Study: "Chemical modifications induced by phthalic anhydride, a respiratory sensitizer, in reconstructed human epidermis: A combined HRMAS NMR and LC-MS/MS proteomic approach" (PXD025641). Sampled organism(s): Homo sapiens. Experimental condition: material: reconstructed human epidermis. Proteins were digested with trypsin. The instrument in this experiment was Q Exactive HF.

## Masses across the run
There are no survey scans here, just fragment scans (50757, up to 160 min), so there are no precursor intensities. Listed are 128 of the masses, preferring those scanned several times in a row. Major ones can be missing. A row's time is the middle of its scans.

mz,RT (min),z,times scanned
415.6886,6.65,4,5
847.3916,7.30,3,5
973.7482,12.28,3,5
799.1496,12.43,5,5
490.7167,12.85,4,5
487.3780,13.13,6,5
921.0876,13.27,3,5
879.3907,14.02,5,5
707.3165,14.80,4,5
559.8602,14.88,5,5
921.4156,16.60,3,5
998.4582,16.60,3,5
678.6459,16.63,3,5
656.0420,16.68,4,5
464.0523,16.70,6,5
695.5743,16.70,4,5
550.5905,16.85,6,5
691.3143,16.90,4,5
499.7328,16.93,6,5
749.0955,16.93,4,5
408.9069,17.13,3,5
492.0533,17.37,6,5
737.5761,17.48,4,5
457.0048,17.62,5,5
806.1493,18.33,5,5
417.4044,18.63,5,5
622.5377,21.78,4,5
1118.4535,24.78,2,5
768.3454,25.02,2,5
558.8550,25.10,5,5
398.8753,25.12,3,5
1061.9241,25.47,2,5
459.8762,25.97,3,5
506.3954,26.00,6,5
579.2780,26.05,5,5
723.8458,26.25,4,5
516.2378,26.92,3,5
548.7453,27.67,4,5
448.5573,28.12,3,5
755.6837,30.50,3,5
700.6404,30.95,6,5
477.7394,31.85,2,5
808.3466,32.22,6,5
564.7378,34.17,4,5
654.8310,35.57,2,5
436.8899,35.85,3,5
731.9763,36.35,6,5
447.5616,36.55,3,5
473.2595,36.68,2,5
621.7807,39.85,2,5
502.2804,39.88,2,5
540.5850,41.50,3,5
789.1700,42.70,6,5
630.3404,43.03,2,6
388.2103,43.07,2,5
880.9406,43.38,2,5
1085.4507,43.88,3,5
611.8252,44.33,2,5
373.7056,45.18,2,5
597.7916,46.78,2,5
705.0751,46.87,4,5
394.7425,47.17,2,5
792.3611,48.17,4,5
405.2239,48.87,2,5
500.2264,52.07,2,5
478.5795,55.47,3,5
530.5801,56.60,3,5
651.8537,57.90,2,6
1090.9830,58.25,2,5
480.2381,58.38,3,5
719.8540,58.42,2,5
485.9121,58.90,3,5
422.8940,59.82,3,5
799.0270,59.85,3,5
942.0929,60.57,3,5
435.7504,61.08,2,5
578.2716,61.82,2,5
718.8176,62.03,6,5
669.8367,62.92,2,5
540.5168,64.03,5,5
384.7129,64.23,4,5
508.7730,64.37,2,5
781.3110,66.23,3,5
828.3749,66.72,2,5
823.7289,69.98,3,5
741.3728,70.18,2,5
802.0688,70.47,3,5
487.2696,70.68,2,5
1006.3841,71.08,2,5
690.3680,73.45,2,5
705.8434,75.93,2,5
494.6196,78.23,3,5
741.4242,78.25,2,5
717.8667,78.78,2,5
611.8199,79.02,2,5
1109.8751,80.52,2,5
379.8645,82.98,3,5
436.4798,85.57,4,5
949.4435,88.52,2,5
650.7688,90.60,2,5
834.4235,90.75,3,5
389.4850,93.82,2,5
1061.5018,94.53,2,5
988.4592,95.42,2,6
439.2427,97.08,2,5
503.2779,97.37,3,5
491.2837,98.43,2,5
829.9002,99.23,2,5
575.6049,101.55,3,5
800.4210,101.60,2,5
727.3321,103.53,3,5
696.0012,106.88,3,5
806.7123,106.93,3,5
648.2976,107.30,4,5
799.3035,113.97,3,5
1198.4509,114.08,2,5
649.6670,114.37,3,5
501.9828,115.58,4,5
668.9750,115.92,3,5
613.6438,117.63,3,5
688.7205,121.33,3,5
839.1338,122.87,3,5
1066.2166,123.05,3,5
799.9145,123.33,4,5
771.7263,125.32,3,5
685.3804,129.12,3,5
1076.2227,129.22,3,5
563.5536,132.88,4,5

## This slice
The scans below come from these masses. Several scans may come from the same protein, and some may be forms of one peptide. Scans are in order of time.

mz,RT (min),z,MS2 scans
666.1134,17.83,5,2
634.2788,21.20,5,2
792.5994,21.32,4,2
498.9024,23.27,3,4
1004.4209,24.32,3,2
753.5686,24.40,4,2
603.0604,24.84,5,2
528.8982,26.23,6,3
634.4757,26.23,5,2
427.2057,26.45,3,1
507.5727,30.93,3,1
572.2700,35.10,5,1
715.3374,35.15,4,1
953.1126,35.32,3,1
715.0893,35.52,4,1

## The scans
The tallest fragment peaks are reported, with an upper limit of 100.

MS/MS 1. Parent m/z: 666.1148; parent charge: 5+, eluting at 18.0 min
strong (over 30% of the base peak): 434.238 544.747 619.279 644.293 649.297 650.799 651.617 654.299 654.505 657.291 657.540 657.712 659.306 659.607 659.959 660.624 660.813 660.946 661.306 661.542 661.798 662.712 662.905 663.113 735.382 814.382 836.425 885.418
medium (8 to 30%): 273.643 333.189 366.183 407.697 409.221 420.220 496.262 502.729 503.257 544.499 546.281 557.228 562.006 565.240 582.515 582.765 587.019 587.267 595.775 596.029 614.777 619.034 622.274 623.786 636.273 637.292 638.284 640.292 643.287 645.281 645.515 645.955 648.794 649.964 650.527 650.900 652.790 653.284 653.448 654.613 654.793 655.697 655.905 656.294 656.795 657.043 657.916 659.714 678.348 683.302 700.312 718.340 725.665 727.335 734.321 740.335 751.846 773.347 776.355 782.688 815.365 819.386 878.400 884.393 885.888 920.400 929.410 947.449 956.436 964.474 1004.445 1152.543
Peptide matches:
1) HGTIHGQTGDTTRHAHSGHGQSTQ(deam)TGSRTTGR isolated at M+1 (low)
2) HGTIHGQTGDTTRHAHSGHGQ(deam)STQTGSRTTGR isolated at M+1 (very low)
3) HGTIHGQTGDTTRHAHSGHGQSTQTGSRTTGR isolated at M+2 (very low)
Deamidation and a 13C precursor both add about 1 Da.
Fragments explained for the first candidate: 333.189: y3 | 434.238: y4 | 964.474: y9 | 1152.543: y11 | 878.400: y17++ | 409.221: b4 | 546.281: b5 | 273.643: b5++ | 366.183: b7++ | 1004.445: b10 | 502.729: b10++ | 947.449: y9-NH3 | 660.813: y13-NH3++ | 814.382: b8-H2O | 815.365: b8-NH3 | 407.697: b8-H2O++ | 544.747: b11-NH3++

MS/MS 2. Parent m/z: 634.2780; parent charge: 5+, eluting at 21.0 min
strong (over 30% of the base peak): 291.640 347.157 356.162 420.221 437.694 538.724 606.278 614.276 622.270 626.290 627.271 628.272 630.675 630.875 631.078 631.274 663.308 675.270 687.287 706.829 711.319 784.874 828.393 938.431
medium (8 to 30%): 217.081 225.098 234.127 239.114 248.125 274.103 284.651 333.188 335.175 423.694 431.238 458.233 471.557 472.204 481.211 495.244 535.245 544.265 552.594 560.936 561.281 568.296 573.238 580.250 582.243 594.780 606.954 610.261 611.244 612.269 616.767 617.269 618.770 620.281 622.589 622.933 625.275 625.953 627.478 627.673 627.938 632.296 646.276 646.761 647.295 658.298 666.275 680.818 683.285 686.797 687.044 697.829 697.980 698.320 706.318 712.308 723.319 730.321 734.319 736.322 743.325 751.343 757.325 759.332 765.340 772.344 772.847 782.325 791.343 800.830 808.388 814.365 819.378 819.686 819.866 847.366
Peptide matches:
1) RGSGHSEYSDSEGYSGVSHTHSGHTHGQAR (high)
Peaks accounted for: 431.238: y4 | 568.296: y5 | 284.651: y5++ | 335.175: y6++ | 544.265: y10++ | 594.780: y11++ | 663.308: y12++ | 706.829: y13++ | 471.557: y13+++ | 784.874: y15++ | 828.393: y16++ | 552.594: y16+++ | 606.954: y17+++ | 938.431: y18++ | 625.953: y18+++ | 697.980: y20+++ | 736.322: y21+++ | 765.340: y22+++ | 819.686: y23+++ | 495.244: b5 | 248.125: b5++ | 291.640: b6++ | 711.319: b7 | 356.162: b7++ | 437.694: b8++ | 481.211: b9++ | 538.724: b10++ | 582.243: b11++ | 646.761: b12++ | 675.270: b13++ | 423.694: y8-NH3++ | 535.245: y10-H2O++ | 697.829: y13-H2O++ | 698.320: y13-NH3++ | 819.378: y16-H2O++ | 819.866: y16-NH3++ | 347.157: b7-H2O++ | 472.204: b9-H2O++ | 573.238: b11-H2O++ | 666.275: b13-H2O++ | 630.675: precursor-H2O^5 | 630.875: precursor-NH3^5 | 217.081: internal SE | 225.098: internal HS | 239.114: internal HT | 274.103: internal SEG | 626.290: y18+++ iso1 | 631.078: precursor-NH3^5 iso1 | 631.274: precursor-NH3^5 iso2

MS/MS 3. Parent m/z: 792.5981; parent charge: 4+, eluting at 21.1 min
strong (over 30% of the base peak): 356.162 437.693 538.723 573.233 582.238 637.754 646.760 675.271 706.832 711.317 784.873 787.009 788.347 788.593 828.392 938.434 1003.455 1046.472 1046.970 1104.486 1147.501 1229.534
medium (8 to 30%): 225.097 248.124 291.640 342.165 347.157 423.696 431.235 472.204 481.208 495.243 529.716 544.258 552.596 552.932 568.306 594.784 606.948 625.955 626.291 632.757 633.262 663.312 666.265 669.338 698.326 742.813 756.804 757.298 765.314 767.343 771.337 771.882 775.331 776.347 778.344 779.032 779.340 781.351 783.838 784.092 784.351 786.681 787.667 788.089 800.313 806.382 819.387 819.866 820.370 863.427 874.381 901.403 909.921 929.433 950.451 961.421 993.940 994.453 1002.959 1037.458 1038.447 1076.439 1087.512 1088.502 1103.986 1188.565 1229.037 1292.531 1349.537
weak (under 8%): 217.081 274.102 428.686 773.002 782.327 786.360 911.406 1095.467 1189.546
The same neutral mass as scan 2, in a different charge state and at about the same time. The peaks in common include scan 2's y12++, y13++, y15++, y16++, y16+++, y17+++, y18++ and y18+++.
Peptide matches:
1) RGSGHSEYSDSEGYSGVSHTHSGHTHGQAR (high)
Peaks accounted for: 431.235: y4 | 669.338: y6 | 863.427: y8 | 950.451: y9 | 1087.512: y10 | 544.258: y10++ | 1188.565: y11 | 594.784: y11++ | 663.312: y12++ | 706.832: y13++ | 784.873: y15++ | 828.392: y16++ | 552.596: y16+++ | 909.921: y17++ | 606.948: y17+++ | 938.434: y18++ | 625.955: y18+++ | 1002.959: y19++ | 1046.472: y20++ | 1103.986: y21++ | 1147.501: y22++ | 1229.037: y23++ | 495.243: b5 | 248.124: b5++ | 291.640: b6++ | 711.317: b7 | 356.162: b7++ | 874.381: b8 | 437.693: b8++ | 961.421: b9 | 481.208: b9++ | 1076.439: b10 | 538.723: b10++ | 582.238: b11++ | 646.760: b12++ | 1349.537: b13 | 675.271: b13++ | 756.804: b14++ | 800.313: b15++ | 423.696: y8-NH3++ | 819.387: y16-H2O++ | 901.403: y17-NH3++ | 929.433: y18-H2O++ | 993.940: y19-H2O++ | 1037.458: y20-H2O++ | 1095.467: y21-NH3++ | 347.157: b7-H2O++ | 428.686: b8-H2O++ | 472.204: b9-H2O++ | 529.716: b10-H2O++ | 573.233: b11-H2O++ | 637.754: b12-H2O++ | 666.265: b13-H2O++ | 788.089: precursor-H2O++++ | 788.347: precursor-NH3++++ | 217.081: internal SE | 225.097: internal HS | 274.102: internal SEG | 552.932: y16+++ iso1 | 626.291: y18+++ iso1 | 788.593: precursor-NH3++++ iso1 | 1003.455: y19++ iso1 | 1046.970: y20++ iso1 | 1104.486: y21++ iso1 | 1229.534: y23++ iso1

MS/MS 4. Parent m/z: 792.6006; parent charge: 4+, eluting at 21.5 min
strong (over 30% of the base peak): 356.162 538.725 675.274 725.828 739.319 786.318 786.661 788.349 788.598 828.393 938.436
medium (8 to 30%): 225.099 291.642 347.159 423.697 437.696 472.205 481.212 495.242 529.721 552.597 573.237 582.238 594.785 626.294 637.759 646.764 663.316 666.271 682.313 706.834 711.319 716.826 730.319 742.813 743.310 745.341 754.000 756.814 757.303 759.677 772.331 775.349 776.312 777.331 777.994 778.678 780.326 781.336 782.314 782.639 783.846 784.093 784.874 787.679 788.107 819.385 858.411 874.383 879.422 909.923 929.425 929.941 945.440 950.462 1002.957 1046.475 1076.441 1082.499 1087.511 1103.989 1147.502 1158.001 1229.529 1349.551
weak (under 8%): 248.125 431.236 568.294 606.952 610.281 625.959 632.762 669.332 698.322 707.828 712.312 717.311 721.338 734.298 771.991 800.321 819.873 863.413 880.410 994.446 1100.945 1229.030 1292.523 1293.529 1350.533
The same precursor as scan 3 and at about the same time. The peaks in common include scan 3's y17+++, y18++, y18+++, y19++, y20++, y21++, y22++ and y23++.
Peptide matches:
1) RGSGHSEYSDSEGYSGVSHTHSGHTHGQAR (high)
Peaks accounted for: 431.236: y4 | 568.294: y5 | 950.462: y9 | 1087.511: y10 | 594.785: y11++ | 663.316: y12++ | 706.834: y13++ | 784.874: y15++ | 828.393: y16++ | 552.597: y16+++ | 909.923: y17++ | 606.952: y17+++ | 938.436: y18++ | 625.959: y18+++ | 1002.957: y19++ | 1046.475: y20++ | 1103.989: y21++ | 1147.502: y22++ | 1229.030: y23++ | 739.319: y28++++ | 495.242: b5 | 248.125: b5++ | 291.642: b6++ | 711.319: b7 | 356.162: b7++ | 874.383: b8 | 437.696: b8++ | 481.212: b9++ | 1076.441: b10 | 538.725: b10++ | 582.238: b11++ | 1292.523: b12 | 646.764: b12++ | 1349.551: b13 | 675.274: b13++ | 756.814: b14++ | 800.321: b15++ | 423.697: y8-NH3++ | 698.322: y13-NH3++ | 819.385: y16-H2O++ | 819.873: y16-NH3++ | 929.425: y18-H2O++ | 994.446: y19-NH3++ | 347.159: b7-H2O++ | 472.205: b9-H2O++ | 529.721: b10-H2O++ | 573.237: b11-H2O++ | 637.759: b12-H2O++ | 666.271: b13-H2O++ | 1100.945: b21-NH3++ | 788.107: precursor-H2O++++ | 788.349: precursor-NH3++++ | 225.099: internal HS | 626.294: y18+++ iso1 | 788.598: precursor-NH3++++ iso1 | 1229.529: y23++ iso1 | 1293.529: b12 iso1

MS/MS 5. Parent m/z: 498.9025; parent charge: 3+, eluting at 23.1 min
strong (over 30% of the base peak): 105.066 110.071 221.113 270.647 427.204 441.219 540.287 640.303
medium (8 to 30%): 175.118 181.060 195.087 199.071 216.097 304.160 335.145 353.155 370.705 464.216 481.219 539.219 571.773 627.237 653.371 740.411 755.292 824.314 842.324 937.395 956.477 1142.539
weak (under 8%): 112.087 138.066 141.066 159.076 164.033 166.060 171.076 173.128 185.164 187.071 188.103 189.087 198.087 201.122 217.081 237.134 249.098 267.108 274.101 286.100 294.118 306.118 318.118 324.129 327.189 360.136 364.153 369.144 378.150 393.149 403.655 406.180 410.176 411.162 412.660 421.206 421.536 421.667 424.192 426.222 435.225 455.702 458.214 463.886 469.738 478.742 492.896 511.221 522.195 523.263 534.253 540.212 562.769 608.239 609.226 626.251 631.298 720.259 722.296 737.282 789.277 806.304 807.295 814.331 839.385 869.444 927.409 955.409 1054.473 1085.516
Peptide matches:
1) SQHGESESIVHER (high)
Peaks accounted for: 175.118: y1 | 304.160: y2 | 441.219: y3 | 221.113: y3++ | 540.287: y4 | 270.647: y4++ | 653.371: y5 | 327.189: y5++ | 370.705: y6++ | 869.444: y7 | 435.225: y7++ | 956.477: y8 | 478.742: y8++ | 1085.516: y9 | 1142.539: y10 | 571.773: y10++ | 640.303: y11++ | 427.204: y11+++ | 216.097: b2 | 353.155: b3 | 410.176: b4 | 539.219: b5 | 626.251: b6 | 755.292: b7 | 378.150: b7++ | 842.324: b8 | 421.667: b8++ | 955.409: b9 | 1054.473: b10 | 424.192: y3-NH3 | 523.263: y4-NH3 | 426.222: y7-H2O++ | 469.738: y8-H2O++ | 534.253: y9-H2O++ | 562.769: y10-H2O++ | 631.298: y11-H2O++ | 198.087: b2-H2O | 199.071: b2-NH3 | 335.145: b3-H2O | 393.149: b4-NH3 | 522.195: b5-NH3 | 608.239: b6-H2O | 609.226: b6-NH3 | 737.282: b7-H2O | 369.144: b7-H2O++ | 824.314: b8-H2O | 412.660: b8-H2O++ | 937.395: b9-H2O | 188.103: a2 | 511.221: a5 | 814.331: a8 | 927.409: a9 | 492.896: precursor-H2O+++ | 159.076: internal GE-CO | 173.128: internal SI-CO | 187.071: internal GE | 189.087: internal ES-CO | 195.087: internal HG | 201.122: internal SI | 217.081: internal ES | 237.134: internal VH | 249.098: internal HE-H2O | 267.108: internal HE | 274.101: internal GES | 306.118: internal HGE-H2O | 324.129: internal HGE | 411.162: internal HGES | 110.071: Imm-H | 112.087: Imm-R-NH3

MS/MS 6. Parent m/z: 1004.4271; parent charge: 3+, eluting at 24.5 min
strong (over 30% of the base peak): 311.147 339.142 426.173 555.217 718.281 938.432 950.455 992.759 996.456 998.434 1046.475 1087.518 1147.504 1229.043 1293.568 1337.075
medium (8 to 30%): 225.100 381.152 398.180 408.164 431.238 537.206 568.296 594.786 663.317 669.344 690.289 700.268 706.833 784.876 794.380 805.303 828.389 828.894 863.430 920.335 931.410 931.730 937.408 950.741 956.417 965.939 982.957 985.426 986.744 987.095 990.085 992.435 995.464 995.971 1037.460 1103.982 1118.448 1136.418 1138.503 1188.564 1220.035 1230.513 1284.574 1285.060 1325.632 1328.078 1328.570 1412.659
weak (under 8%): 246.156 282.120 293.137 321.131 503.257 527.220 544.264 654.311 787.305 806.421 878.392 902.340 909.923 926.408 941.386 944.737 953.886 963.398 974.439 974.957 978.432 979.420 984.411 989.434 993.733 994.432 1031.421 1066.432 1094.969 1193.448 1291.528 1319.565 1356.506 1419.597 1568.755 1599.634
Relative to scan 2, this peptide measures about 156.09 Da lighter. Shared peaks include scan 2's y5, y10++, y11++, y12++, y13++, y15++, y16++ and y18++. Shifted by that mass: scan 2's b5 to 339.142 (b4 here), b7 to 555.217 (b6 here).
Peptide matches:
1) GSGHSEYSDSEGYSGVSHTHSGHTHGQAR (high)
Peaks accounted for: 246.156: y2 | 431.238: y4 | 568.296: y5 | 669.344: y6 | 863.430: y8 | 950.455: y9 | 1087.518: y10 | 544.264: y10++ | 1188.564: y11 | 594.786: y11++ | 1325.632: y12 | 663.317: y12++ | 1412.659: y13 | 706.833: y13++ | 1568.755: y15 | 784.876: y15++ | 828.389: y16++ | 909.923: y17++ | 938.432: y18++ | 1046.475: y20++ | 1103.982: y21++ | 1147.504: y22++ | 1229.043: y23++ | 1293.568: y24++ | 1337.075: y25++ | 937.408: y26+++ | 956.417: y27+++ | 985.426: y28+++ | 339.142: b4 | 426.173: b5 | 555.217: b6 | 718.281: b7 | 805.303: b8 | 920.335: b9 | 1136.418: b11 | 1193.448: b12 | 1356.506: b13 | 1599.634: b16 | 1031.421: b20++ | 654.311: y12-H2O++ | 994.432: y19-NH3++ | 1037.460: y20-H2O++ | 1094.969: y21-H2O++ | 1138.503: y22-H2O++ | 1220.035: y23-H2O++ | 1285.060: y24-NH3++ | 1328.078: y25-H2O++ | 1328.570: y25-NH3++ | 321.131: b4-H2O | 408.164: b5-H2O | 537.206: b6-H2O | 700.268: b7-H2O | 787.305: b8-H2O | 902.340: b9-H2O | 953.886: b19-H2O++ | 311.147: a4 | 398.180: a5 | 527.220: a6 | 690.289: a7 | 998.434: precursor-H2O+++ | 225.100: internal HS | 282.120: internal SGH | 828.894: y16++ iso1

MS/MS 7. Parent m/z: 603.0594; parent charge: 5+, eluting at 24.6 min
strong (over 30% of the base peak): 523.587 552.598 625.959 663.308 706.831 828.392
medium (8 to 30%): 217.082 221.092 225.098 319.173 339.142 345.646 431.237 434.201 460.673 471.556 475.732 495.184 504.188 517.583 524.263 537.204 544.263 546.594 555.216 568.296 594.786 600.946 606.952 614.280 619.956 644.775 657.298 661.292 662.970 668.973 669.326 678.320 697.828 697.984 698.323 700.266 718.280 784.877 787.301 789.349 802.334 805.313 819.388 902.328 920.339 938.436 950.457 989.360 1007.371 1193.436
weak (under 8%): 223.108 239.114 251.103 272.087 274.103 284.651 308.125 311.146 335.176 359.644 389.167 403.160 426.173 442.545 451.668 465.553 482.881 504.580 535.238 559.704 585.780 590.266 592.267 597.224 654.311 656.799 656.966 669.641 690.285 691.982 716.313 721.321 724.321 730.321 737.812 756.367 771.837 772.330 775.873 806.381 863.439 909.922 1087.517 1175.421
Same neutral mass as scan 6, at another charge and at about the same time. Recurring here: scan 6's y10, y10++, y11++, y13++, y15++, y16++, y17++ and y18++.
Peptide matches:
1) GSGHSEYSDSEGYSGVSHTHSGHTHGQAR (high)
Peaks accounted for: 431.237: y4 | 568.296: y5 | 284.651: y5++ | 335.176: y6++ | 950.457: y9 | 475.732: y9++ | 1087.517: y10 | 544.263: y10++ | 594.786: y11++ | 442.545: y12+++ | 706.831: y13++ | 471.556: y13+++ | 756.367: y14++ | 504.580: y14+++ | 784.877: y15++ | 523.587: y15+++ | 828.392: y16++ | 552.598: y16+++ | 909.922: y17++ | 606.952: y17+++ | 938.436: y18++ | 625.959: y18+++ | 668.973: y19+++ | 697.984: y20+++ | 339.142: b4 | 426.173: b5 | 555.216: b6 | 718.280: b7 | 359.644: b7++ | 805.313: b8 | 403.160: b8++ | 920.339: b9 | 460.673: b9++ | 1007.371: b10 | 504.188: b10++ | 1193.436: b12 | 597.224: b12++ | 585.780: y11-H2O++ | 654.311: y12-H2O++ | 697.828: y13-H2O++ | 698.323: y13-NH3++ | 775.873: y15-H2O++ | 819.388: y16-H2O++ | 537.204: b6-H2O | 700.266: b7-H2O | 787.301: b8-H2O | 902.328: b9-H2O | 451.668: b9-H2O++ | 989.360: b10-H2O | 495.184: b10-H2O++ | 559.704: b11-H2O++ | 1175.421: b12-H2O | 311.146: a4 | 690.285: a7 | 217.082: internal SE | 221.092: internal GY | 223.108: internal YS-CO | 225.098: internal HS | 239.114: internal HT | 251.103: internal YS | 274.103: internal SEG | 308.125: internal GYS

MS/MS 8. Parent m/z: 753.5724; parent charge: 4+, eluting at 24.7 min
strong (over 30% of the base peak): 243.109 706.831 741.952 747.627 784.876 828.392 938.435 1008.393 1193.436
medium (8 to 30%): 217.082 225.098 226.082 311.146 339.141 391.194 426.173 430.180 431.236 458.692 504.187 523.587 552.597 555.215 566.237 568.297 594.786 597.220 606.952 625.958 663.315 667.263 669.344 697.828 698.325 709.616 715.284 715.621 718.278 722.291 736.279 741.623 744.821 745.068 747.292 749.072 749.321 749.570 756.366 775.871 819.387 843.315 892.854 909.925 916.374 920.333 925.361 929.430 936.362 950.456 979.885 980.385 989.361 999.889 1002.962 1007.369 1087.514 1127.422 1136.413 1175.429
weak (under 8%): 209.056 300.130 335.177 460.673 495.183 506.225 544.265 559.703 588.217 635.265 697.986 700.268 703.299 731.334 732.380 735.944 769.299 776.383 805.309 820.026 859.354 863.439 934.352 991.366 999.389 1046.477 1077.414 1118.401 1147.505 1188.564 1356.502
The same neutral mass as scan 7, at another charge and at about the same time. The peaks in common include that scan's y15+++, y16++, y16+++, y17++, y17+++, y18++, y18+++ and y20+++.
Peptide matches:
1) GSGHSEYSDSEGYSGVSHTHSGHTHGQAR (high)
Peaks accounted for: 431.236: y4 | 568.297: y5 | 669.344: y6 | 335.177: y6++ | 950.456: y9 | 1087.514: y10 | 544.265: y10++ | 1188.564: y11 | 594.786: y11++ | 663.315: y12++ | 706.831: y13++ | 756.366: y14++ | 784.876: y15++ | 523.587: y15+++ | 828.392: y16++ | 552.597: y16+++ | 909.925: y17++ | 606.952: y17+++ | 938.435: y18++ | 625.958: y18+++ | 1002.962: y19++ | 1046.477: y20++ | 697.986: y20+++ | 1147.505: y22++ | 703.299: y26++++ | 339.141: b4 | 426.173: b5 | 555.215: b6 | 718.278: b7 | 805.309: b8 | 920.333: b9 | 460.673: b9++ | 1007.369: b10 | 504.187: b10++ | 1136.413: b11 | 1193.436: b12 | 597.220: b12++ | 1356.502: b13 | 697.828: y13-H2O++ | 698.325: y13-NH3++ | 775.871: y15-H2O++ | 819.387: y16-H2O++ | 929.430: y18-H2O++ | 700.268: b7-H2O | 989.361: b10-H2O | 495.183: b10-H2O++ | 1118.401: b11-H2O | 559.703: b11-H2O++ | 1175.429: b12-H2O | 588.217: b12-H2O++ | 311.146: a4 | 749.072: precursor-H2O++++ | 749.321: precursor-NH3++++ | 217.082: internal SE | 225.098: internal HS | 749.570: precursor-NH3++++ iso1

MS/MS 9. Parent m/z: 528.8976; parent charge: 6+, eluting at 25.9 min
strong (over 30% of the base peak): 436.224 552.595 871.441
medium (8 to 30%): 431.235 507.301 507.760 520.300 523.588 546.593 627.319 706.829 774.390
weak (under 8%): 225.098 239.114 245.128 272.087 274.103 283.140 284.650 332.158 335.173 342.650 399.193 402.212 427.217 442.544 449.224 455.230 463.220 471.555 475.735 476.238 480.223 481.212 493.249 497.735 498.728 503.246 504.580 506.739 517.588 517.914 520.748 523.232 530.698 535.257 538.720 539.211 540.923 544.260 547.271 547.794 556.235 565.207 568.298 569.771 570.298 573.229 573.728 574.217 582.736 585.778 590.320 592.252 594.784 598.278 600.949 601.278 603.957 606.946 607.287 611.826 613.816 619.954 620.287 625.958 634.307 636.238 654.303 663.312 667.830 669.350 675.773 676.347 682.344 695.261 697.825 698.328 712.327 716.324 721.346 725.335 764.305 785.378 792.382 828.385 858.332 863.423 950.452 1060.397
Compared with scan 4, the neutral mass is about 0.97 Da heavier. Shared peaks include that scan's y9, y11++, y12++, y13++, y16++, y16+++, y17+++ and y18+++. Moved by the same mass, divided by the ion's charge: scan 4's b10++ to 539.211, b11++ to 582.736, b13++ to 675.773.
Peptide matches:
1) R(cit)GSGHSEYSDSEGYSGVSHTHSGHTHGQAR (fairly high)
Peaks accounted for: 431.235: y4 | 568.298: y5 | 284.650: y5++ | 669.350: y6 | 335.173: y6++ | 863.423: y8 | 950.452: y9 | 475.735: y9++ | 544.260: y10++ | 594.784: y11++ | 663.312: y12++ | 442.544: y12+++ | 706.829: y13++ | 471.555: y13+++ | 504.580: y14+++ | 523.588: y15+++ | 828.385: y16++ | 552.595: y16+++ | 606.946: y17+++ | 625.958: y18+++ | 539.211: b10++ | 582.736: b11++ | 675.773: b13++ | 535.257: y10-H2O++ | 585.778: y11-H2O++ | 654.303: y12-H2O++ | 697.825: y13-H2O++ | 698.328: y13-NH3++ | 695.261: b7-NH3 | 858.332: b8-NH3 | 1060.397: b10-NH3 | 530.698: b10-NH3++ | 573.728: b11-H2O++ | 574.217: b11-NH3++ | 274.103: internal SEG

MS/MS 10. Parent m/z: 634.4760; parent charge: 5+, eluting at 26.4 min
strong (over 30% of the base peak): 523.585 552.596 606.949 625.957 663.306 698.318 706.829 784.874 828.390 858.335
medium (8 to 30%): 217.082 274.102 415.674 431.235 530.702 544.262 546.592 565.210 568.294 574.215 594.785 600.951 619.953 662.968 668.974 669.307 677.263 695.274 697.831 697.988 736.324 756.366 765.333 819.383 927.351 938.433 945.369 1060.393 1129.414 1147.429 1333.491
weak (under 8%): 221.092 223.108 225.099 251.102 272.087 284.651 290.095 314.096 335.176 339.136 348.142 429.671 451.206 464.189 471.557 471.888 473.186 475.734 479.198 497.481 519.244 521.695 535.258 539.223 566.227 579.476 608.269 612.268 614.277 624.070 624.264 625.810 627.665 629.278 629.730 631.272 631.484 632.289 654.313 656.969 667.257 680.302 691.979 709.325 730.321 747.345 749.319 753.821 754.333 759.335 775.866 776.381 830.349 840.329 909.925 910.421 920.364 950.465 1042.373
The same neutral mass as scan 9, at another charge. The peaks in common include scan 9's y12++, y13++, y13+++, y15+++, y16++, y16+++, y17+++ and y18+++.
Peptide matches:
1) R(cit)GSGHSEYSDSEGYSGVSHTHSGHTHGQAR (fairly high)
Peaks accounted for: 431.235: y4 | 568.294: y5 | 284.651: y5++ | 335.176: y6++ | 950.465: y9 | 475.734: y9++ | 544.262: y10++ | 594.785: y11++ | 663.306: y12++ | 706.829: y13++ | 471.557: y13+++ | 756.366: y14++ | 784.874: y15++ | 523.585: y15+++ | 828.390: y16++ | 552.596: y16+++ | 909.925: y17++ | 606.949: y17+++ | 938.433: y18++ | 625.957: y18+++ | 668.974: y19+++ | 697.988: y20+++ | 736.324: y21+++ | 765.333: y22+++ | 539.223: b10++ | 535.258: y10-H2O++ | 654.313: y12-H2O++ | 697.831: y13-H2O++ | 698.318: y13-NH3++ | 775.866: y15-H2O++ | 819.383: y16-H2O++ | 479.198: b5-NH3 | 566.227: b6-NH3 | 695.274: b7-NH3 | 348.142: b7-NH3++ | 858.335: b8-NH3 | 429.671: b8-NH3++ | 945.369: b9-NH3 | 473.186: b9-NH3++ | 1060.393: b10-NH3 | 530.702: b10-NH3++ | 1147.429: b11-NH3 | 574.215: b11-NH3++ | 1333.491: b13-NH3 | 667.257: b13-NH3++ | 217.082: internal SE | 221.092: internal GY | 223.108: internal YS-CO | 225.099: internal HS | 251.102: internal YS | 274.102: internal SEG | 471.888: y13+++ iso1 | 669.307: y19+++ iso1 | 910.421: y17++ iso1

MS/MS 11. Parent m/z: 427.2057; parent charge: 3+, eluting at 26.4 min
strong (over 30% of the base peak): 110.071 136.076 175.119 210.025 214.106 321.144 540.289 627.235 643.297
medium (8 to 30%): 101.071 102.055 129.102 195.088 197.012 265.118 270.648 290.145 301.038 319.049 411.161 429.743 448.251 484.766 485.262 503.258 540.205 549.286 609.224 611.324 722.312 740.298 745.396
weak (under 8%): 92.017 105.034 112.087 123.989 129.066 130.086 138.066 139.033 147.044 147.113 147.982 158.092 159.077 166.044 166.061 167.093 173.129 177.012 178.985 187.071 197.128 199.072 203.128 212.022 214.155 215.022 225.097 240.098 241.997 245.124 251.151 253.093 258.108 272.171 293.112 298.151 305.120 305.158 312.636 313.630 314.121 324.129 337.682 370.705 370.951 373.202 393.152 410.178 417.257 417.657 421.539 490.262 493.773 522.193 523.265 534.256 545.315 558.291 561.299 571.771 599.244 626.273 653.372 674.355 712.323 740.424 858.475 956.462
Relative to scan 5, this peptide measures about 215.09 Da lighter. The peaks in common include that scan's y1, y4, y4++, y5, y6++ and y10++. Shifted by that mass: scan 5's b4 to 195.088 (b2 here), b5 to 324.129 (b3 here), b6 to 411.161 (b4 here), b7 to 540.205 (b5 here), b8 to 627.235 (b6 here).
Peptide matches:
1) HGESESIVHER (high)
Peaks accounted for: 175.119: y1 | 540.289: y4 | 270.648: y4++ | 653.372: y5 | 370.705: y6++ | 571.771: y10++ | 195.088: b2 | 324.129: b3 | 411.161: b4 | 540.205: b5 | 627.235: b6 | 314.121: b6++ | 158.092: y1-NH3 | 523.265: y4-NH3 | 534.256: y9-H2O++ | 393.152: b4-H2O | 522.193: b5-H2O | 609.224: b6-H2O | 305.120: b6-H2O++ | 722.312: b7-H2O | 167.093: a2 | 599.244: a6 | 102.055: Imm-E | 110.071: Imm-H | 112.087: Imm-R-NH3

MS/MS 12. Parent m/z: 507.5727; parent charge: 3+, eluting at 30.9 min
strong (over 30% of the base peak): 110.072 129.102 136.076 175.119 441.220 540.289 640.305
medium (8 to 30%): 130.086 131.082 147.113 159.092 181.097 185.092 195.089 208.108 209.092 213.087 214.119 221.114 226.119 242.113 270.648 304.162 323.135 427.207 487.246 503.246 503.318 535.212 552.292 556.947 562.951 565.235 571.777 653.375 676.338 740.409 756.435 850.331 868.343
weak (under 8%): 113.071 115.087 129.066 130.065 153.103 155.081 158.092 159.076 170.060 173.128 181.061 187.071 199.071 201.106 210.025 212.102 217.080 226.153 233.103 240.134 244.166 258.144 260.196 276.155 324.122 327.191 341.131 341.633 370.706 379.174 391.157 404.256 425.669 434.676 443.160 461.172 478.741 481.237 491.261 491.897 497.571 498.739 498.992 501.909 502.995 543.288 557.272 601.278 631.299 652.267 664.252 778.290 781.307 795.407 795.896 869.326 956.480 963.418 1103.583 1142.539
Relative to scan 5, the neutral mass is about 26.01 Da heavier. The peaks in common include scan 5's y5++, y6++, y8, y8++, y10, y10++, y11++ and y11+++. Moved by the same mass: that scan's b2 to 242.113, b3 to 379.174, b5 to 565.235, b6 to 652.267, b7 to 781.307.
Peptide matches:
1) (+26)-SQHGESESIVHER (medium)
Peaks accounted for: 175.119: y1 | 304.162: y2 | 441.220: y3 | 221.114: y3++ | 540.289: y4 | 270.648: y4++ | 653.375: y5 | 327.191: y5++ | 740.409: y6 | 370.706: y6++ | 956.480: y8 | 478.741: y8++ | 1142.539: y10 | 571.777: y10++ | 640.305: y11++ | 427.207: y11+++ | 242.113: b2 | 379.174: b3 | 565.235: b5 | 652.267: b6 | 781.307: b7 | 391.157: b7++ | 868.343: b8 | 434.676: b8++ | 158.092: y1-NH3 | 631.299: y11-H2O++ | 850.331: b8-H2O | 425.669: b8-H2O++ | 963.418: b9-H2O | 214.119: a2 | 159.076: internal GE-CO | 187.071: internal GE | 195.089: internal HG | 199.071: internal ES-H2O | 217.080: internal ES | 110.072: Imm-H

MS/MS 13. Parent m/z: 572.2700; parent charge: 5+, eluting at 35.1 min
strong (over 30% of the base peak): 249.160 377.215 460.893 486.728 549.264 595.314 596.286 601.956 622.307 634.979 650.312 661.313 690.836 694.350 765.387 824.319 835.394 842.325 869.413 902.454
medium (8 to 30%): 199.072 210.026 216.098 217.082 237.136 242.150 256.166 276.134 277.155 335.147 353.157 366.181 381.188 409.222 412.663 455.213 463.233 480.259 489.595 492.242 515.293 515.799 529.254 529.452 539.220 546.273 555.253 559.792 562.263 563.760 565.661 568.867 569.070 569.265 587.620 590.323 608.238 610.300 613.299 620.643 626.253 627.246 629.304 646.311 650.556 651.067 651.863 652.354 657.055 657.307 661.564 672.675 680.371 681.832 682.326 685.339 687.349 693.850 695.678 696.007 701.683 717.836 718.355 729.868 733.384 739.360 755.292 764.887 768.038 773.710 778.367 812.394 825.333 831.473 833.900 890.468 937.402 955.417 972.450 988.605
Compared with scan 5, the neutral mass is about 1362.63 Da heavier. Shared peaks include scan 5's b2, b3, b5, b6, b7, b8 and b9.
Peptide matches:
1) SQHGESESIVHER(cit)HGTIHGQTGDTTR (fairly high)
Peaks accounted for: 377.215: y3 | 492.242: y4 | 549.264: y5 | 650.312: y6 | 778.367: y7 | 835.394: y8 | 972.450: y9 | 486.728: y9++ | 622.307: y12++ | 690.836: y13++ | 460.893: y13+++ | 833.900: y15++ | 601.956: y16+++ | 634.979: y17+++ | 672.675: y18+++ | 701.683: y19+++ | 773.710: y21+++ | 529.254: y24^5 | 216.098: b2 | 353.157: b3 | 539.220: b5 | 626.253: b6 | 755.292: b7 | 842.325: b8 | 955.417: b9 | 629.304: b17+++ | 613.299: y12-H2O++ | 681.832: y13-H2O++ | 682.326: y13-NH3++ | 199.072: b2-NH3 | 335.147: b3-H2O | 608.238: b6-H2O | 824.319: b8-H2O | 412.663: b8-H2O++ | 937.402: b9-H2O | 568.867: precursor-NH3^5 | 217.082: internal ES | 237.136: internal VH | 366.181: internal VHE | 409.222: internal HGTI | 529.452: y24^5 iso1 | 569.070: precursor-NH3^5 iso1 | 569.265: precursor-NH3^5 iso2

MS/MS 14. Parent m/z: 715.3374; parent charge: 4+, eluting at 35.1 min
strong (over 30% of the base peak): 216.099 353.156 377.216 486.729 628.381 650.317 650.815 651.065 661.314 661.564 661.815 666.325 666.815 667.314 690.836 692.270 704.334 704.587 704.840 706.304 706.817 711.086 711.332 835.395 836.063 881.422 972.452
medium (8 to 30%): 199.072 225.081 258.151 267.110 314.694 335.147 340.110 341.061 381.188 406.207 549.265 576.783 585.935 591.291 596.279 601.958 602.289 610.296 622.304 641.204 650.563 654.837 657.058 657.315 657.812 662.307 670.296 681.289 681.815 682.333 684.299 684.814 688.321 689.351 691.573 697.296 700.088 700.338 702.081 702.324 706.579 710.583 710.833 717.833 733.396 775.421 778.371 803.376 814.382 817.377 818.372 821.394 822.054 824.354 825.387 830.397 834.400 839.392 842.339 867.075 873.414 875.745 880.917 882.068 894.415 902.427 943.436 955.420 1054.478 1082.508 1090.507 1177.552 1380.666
Peptide matches:
1) SQHGESESIVHERHGTIHGQTGDTTR isolated at M+2 (high)
Peaks accounted for: 377.216: y3 | 549.265: y5 | 650.317: y6 | 778.371: y7 | 835.395: y8 | 972.452: y9 | 486.729: y9++ | 622.304: y12++ | 1380.666: y13 | 690.836: y13++ | 216.099: b2 | 353.156: b3 | 842.339: b8 | 955.420: b9 | 1054.478: b10 | 596.279: b11++ | 817.377: y8-H2O | 818.372: y8-NH3 | 199.072: b2-NH3 | 335.147: b3-H2O | 710.583: precursor-NH3++++ | 710.833: precursor-NH3++++ iso1 | 711.086: precursor-NH3++++ iso2 | 711.332: precursor-NH3++++ iso3

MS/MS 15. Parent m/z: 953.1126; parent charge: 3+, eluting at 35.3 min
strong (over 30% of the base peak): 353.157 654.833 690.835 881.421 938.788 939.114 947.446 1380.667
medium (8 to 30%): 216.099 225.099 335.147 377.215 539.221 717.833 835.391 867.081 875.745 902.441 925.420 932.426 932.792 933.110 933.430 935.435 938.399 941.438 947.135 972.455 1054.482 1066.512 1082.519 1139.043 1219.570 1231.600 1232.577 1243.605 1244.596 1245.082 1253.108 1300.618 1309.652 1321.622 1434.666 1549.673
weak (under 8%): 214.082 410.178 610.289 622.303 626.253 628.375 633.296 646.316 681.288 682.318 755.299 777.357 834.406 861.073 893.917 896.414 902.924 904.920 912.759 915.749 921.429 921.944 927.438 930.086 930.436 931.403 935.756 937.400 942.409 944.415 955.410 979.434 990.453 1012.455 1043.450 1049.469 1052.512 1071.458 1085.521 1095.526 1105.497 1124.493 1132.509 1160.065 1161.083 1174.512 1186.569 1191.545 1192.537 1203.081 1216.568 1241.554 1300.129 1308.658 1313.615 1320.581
The same neutral mass as scan 13, in a different charge state and at about the same time. Recurring here: that scan's b6, b7, b9, y3, y8, y9, y12++ and y13++.
Peptide matches:
1) SQHGESESIVHER(cit)HGTIHGQTGDTTR (fairly high)
Peaks accounted for: 377.215: y3 | 835.391: y8 | 972.455: y9 | 1085.521: y10 | 1186.569: y11 | 1243.605: y12 | 622.303: y12++ | 1380.667: y13 | 690.835: y13++ | 902.441: y16++ | 1160.065: y21++ | 1253.108: y23++ | 1321.622: y24++ | 881.421: y24+++ | 216.099: b2 | 353.157: b3 | 410.178: b4 | 539.221: b5 | 626.253: b6 | 755.299: b7 | 955.410: b9 | 1054.482: b10 | 1191.545: b11 | 1320.581: b12 | 682.318: y13-NH3++ | 893.917: y16-NH3++ | 335.147: b3-H2O | 937.400: b9-H2O | 938.399: b9-NH3 | 1174.512: b11-NH3 | 947.446: precursor-NH3+++

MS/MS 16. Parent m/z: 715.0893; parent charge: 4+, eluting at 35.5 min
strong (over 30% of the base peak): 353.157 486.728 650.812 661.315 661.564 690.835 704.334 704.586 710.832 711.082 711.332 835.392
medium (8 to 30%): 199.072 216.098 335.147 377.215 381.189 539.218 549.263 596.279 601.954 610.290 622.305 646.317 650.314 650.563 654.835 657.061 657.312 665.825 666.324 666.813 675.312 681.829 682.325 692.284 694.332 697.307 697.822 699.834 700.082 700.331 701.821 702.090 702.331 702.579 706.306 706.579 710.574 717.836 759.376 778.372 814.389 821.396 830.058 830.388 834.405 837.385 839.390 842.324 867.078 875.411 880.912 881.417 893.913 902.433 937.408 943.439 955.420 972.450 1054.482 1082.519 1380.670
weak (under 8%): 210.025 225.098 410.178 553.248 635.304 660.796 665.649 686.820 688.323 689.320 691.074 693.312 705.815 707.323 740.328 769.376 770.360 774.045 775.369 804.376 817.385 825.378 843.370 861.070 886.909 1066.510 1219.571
Same neutral mass as scan 15, in a different charge state and at about the same time. The peaks in common include scan 15's y3, y8, y9, y12++, y13, y13++, y16++ and y24+++.
Peptide matches:
1) SQHGESESIVHER(cit)HGTIHGQTGDTTR (fairly high)
Peaks accounted for: 377.215: y3 | 549.263: y5 | 650.314: y6 | 778.372: y7 | 835.392: y8 | 972.450: y9 | 486.728: y9++ | 622.305: y12++ | 1380.670: y13 | 690.835: y13++ | 769.376: y14++ | 902.433: y16++ | 601.954: y16+++ | 881.417: y24+++ | 661.315: y24++++ | 216.098: b2 | 353.157: b3 | 410.178: b4 | 539.218: b5 | 842.324: b8 | 955.420: b9 | 1054.482: b10 | 596.279: b11++ | 660.796: b12++ | 886.909: b16++ | 943.439: b17++ | 770.360: b21+++ | 817.385: y8-H2O | 681.829: y13-H2O++ | 682.325: y13-NH3++ | 825.378: y15-NH3++ | 893.913: y16-NH3++ | 199.072: b2-NH3 | 335.147: b3-H2O | 937.408: b9-H2O | 710.574: precursor-H2O++++ | 710.832: precursor-NH3++++ | 661.564: y24++++ iso1 | 711.082: precursor-NH3++++ iso1 | 711.332: precursor-NH3++++ iso2

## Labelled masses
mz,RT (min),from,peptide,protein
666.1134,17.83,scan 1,HGTIHGQTGDTTRHAHSGHGQSTQ(deam)TGSRTTGR isolated at M+1 (only a guess),"FLG2, if the peptide is right"
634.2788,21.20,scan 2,RGSGHSEYSDSEGYSGVSHTHSGHTHGQAR,FLG2
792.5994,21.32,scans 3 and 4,RGSGHSEYSDSEGYSGVSHTHSGHTHGQAR,FLG2
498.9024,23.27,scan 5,SQHGESESIVHER,FLG2
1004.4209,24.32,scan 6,GSGHSEYSDSEGYSGVSHTHSGHTHGQAR,FLG2
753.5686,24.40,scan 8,GSGHSEYSDSEGYSGVSHTHSGHTHGQAR,FLG2
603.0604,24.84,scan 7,GSGHSEYSDSEGYSGVSHTHSGHTHGQAR,FLG2
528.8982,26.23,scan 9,R(cit)GSGHSEYSDSEGYSGVSHTHSGHTHGQAR,FLG2
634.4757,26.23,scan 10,R(cit)GSGHSEYSDSEGYSGVSHTHSGHTHGQAR,FLG2
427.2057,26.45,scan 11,HGESESIVHER,FLG2
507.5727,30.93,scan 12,(+26)-SQHGESESIVHER (uncertain),"FLG2, if the peptide is right"
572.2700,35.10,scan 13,SQHGESESIVHER(cit)HGTIHGQTGDTTR,FLG2
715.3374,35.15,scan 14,SQHGESESIVHERHGTIHGQTGDTTR isolated at M+2,FLG2
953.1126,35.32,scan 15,SQHGESESIVHER(cit)HGTIHGQTGDTTR,FLG2
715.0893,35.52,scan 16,SQHGESESIVHER(cit)HGTIHGQTGDTTR,FLG2

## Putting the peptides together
- Scans 2, 3, 4, 5, 6, 7, 8, 9, 10, 11, 13, 14, 15 and 16: 5 peptides of Filaggrin-2 (FLG2, Q5D862). These scans cover residues 1724-1779 of its 2391 residues. Scans 1 and 12 may belong here too.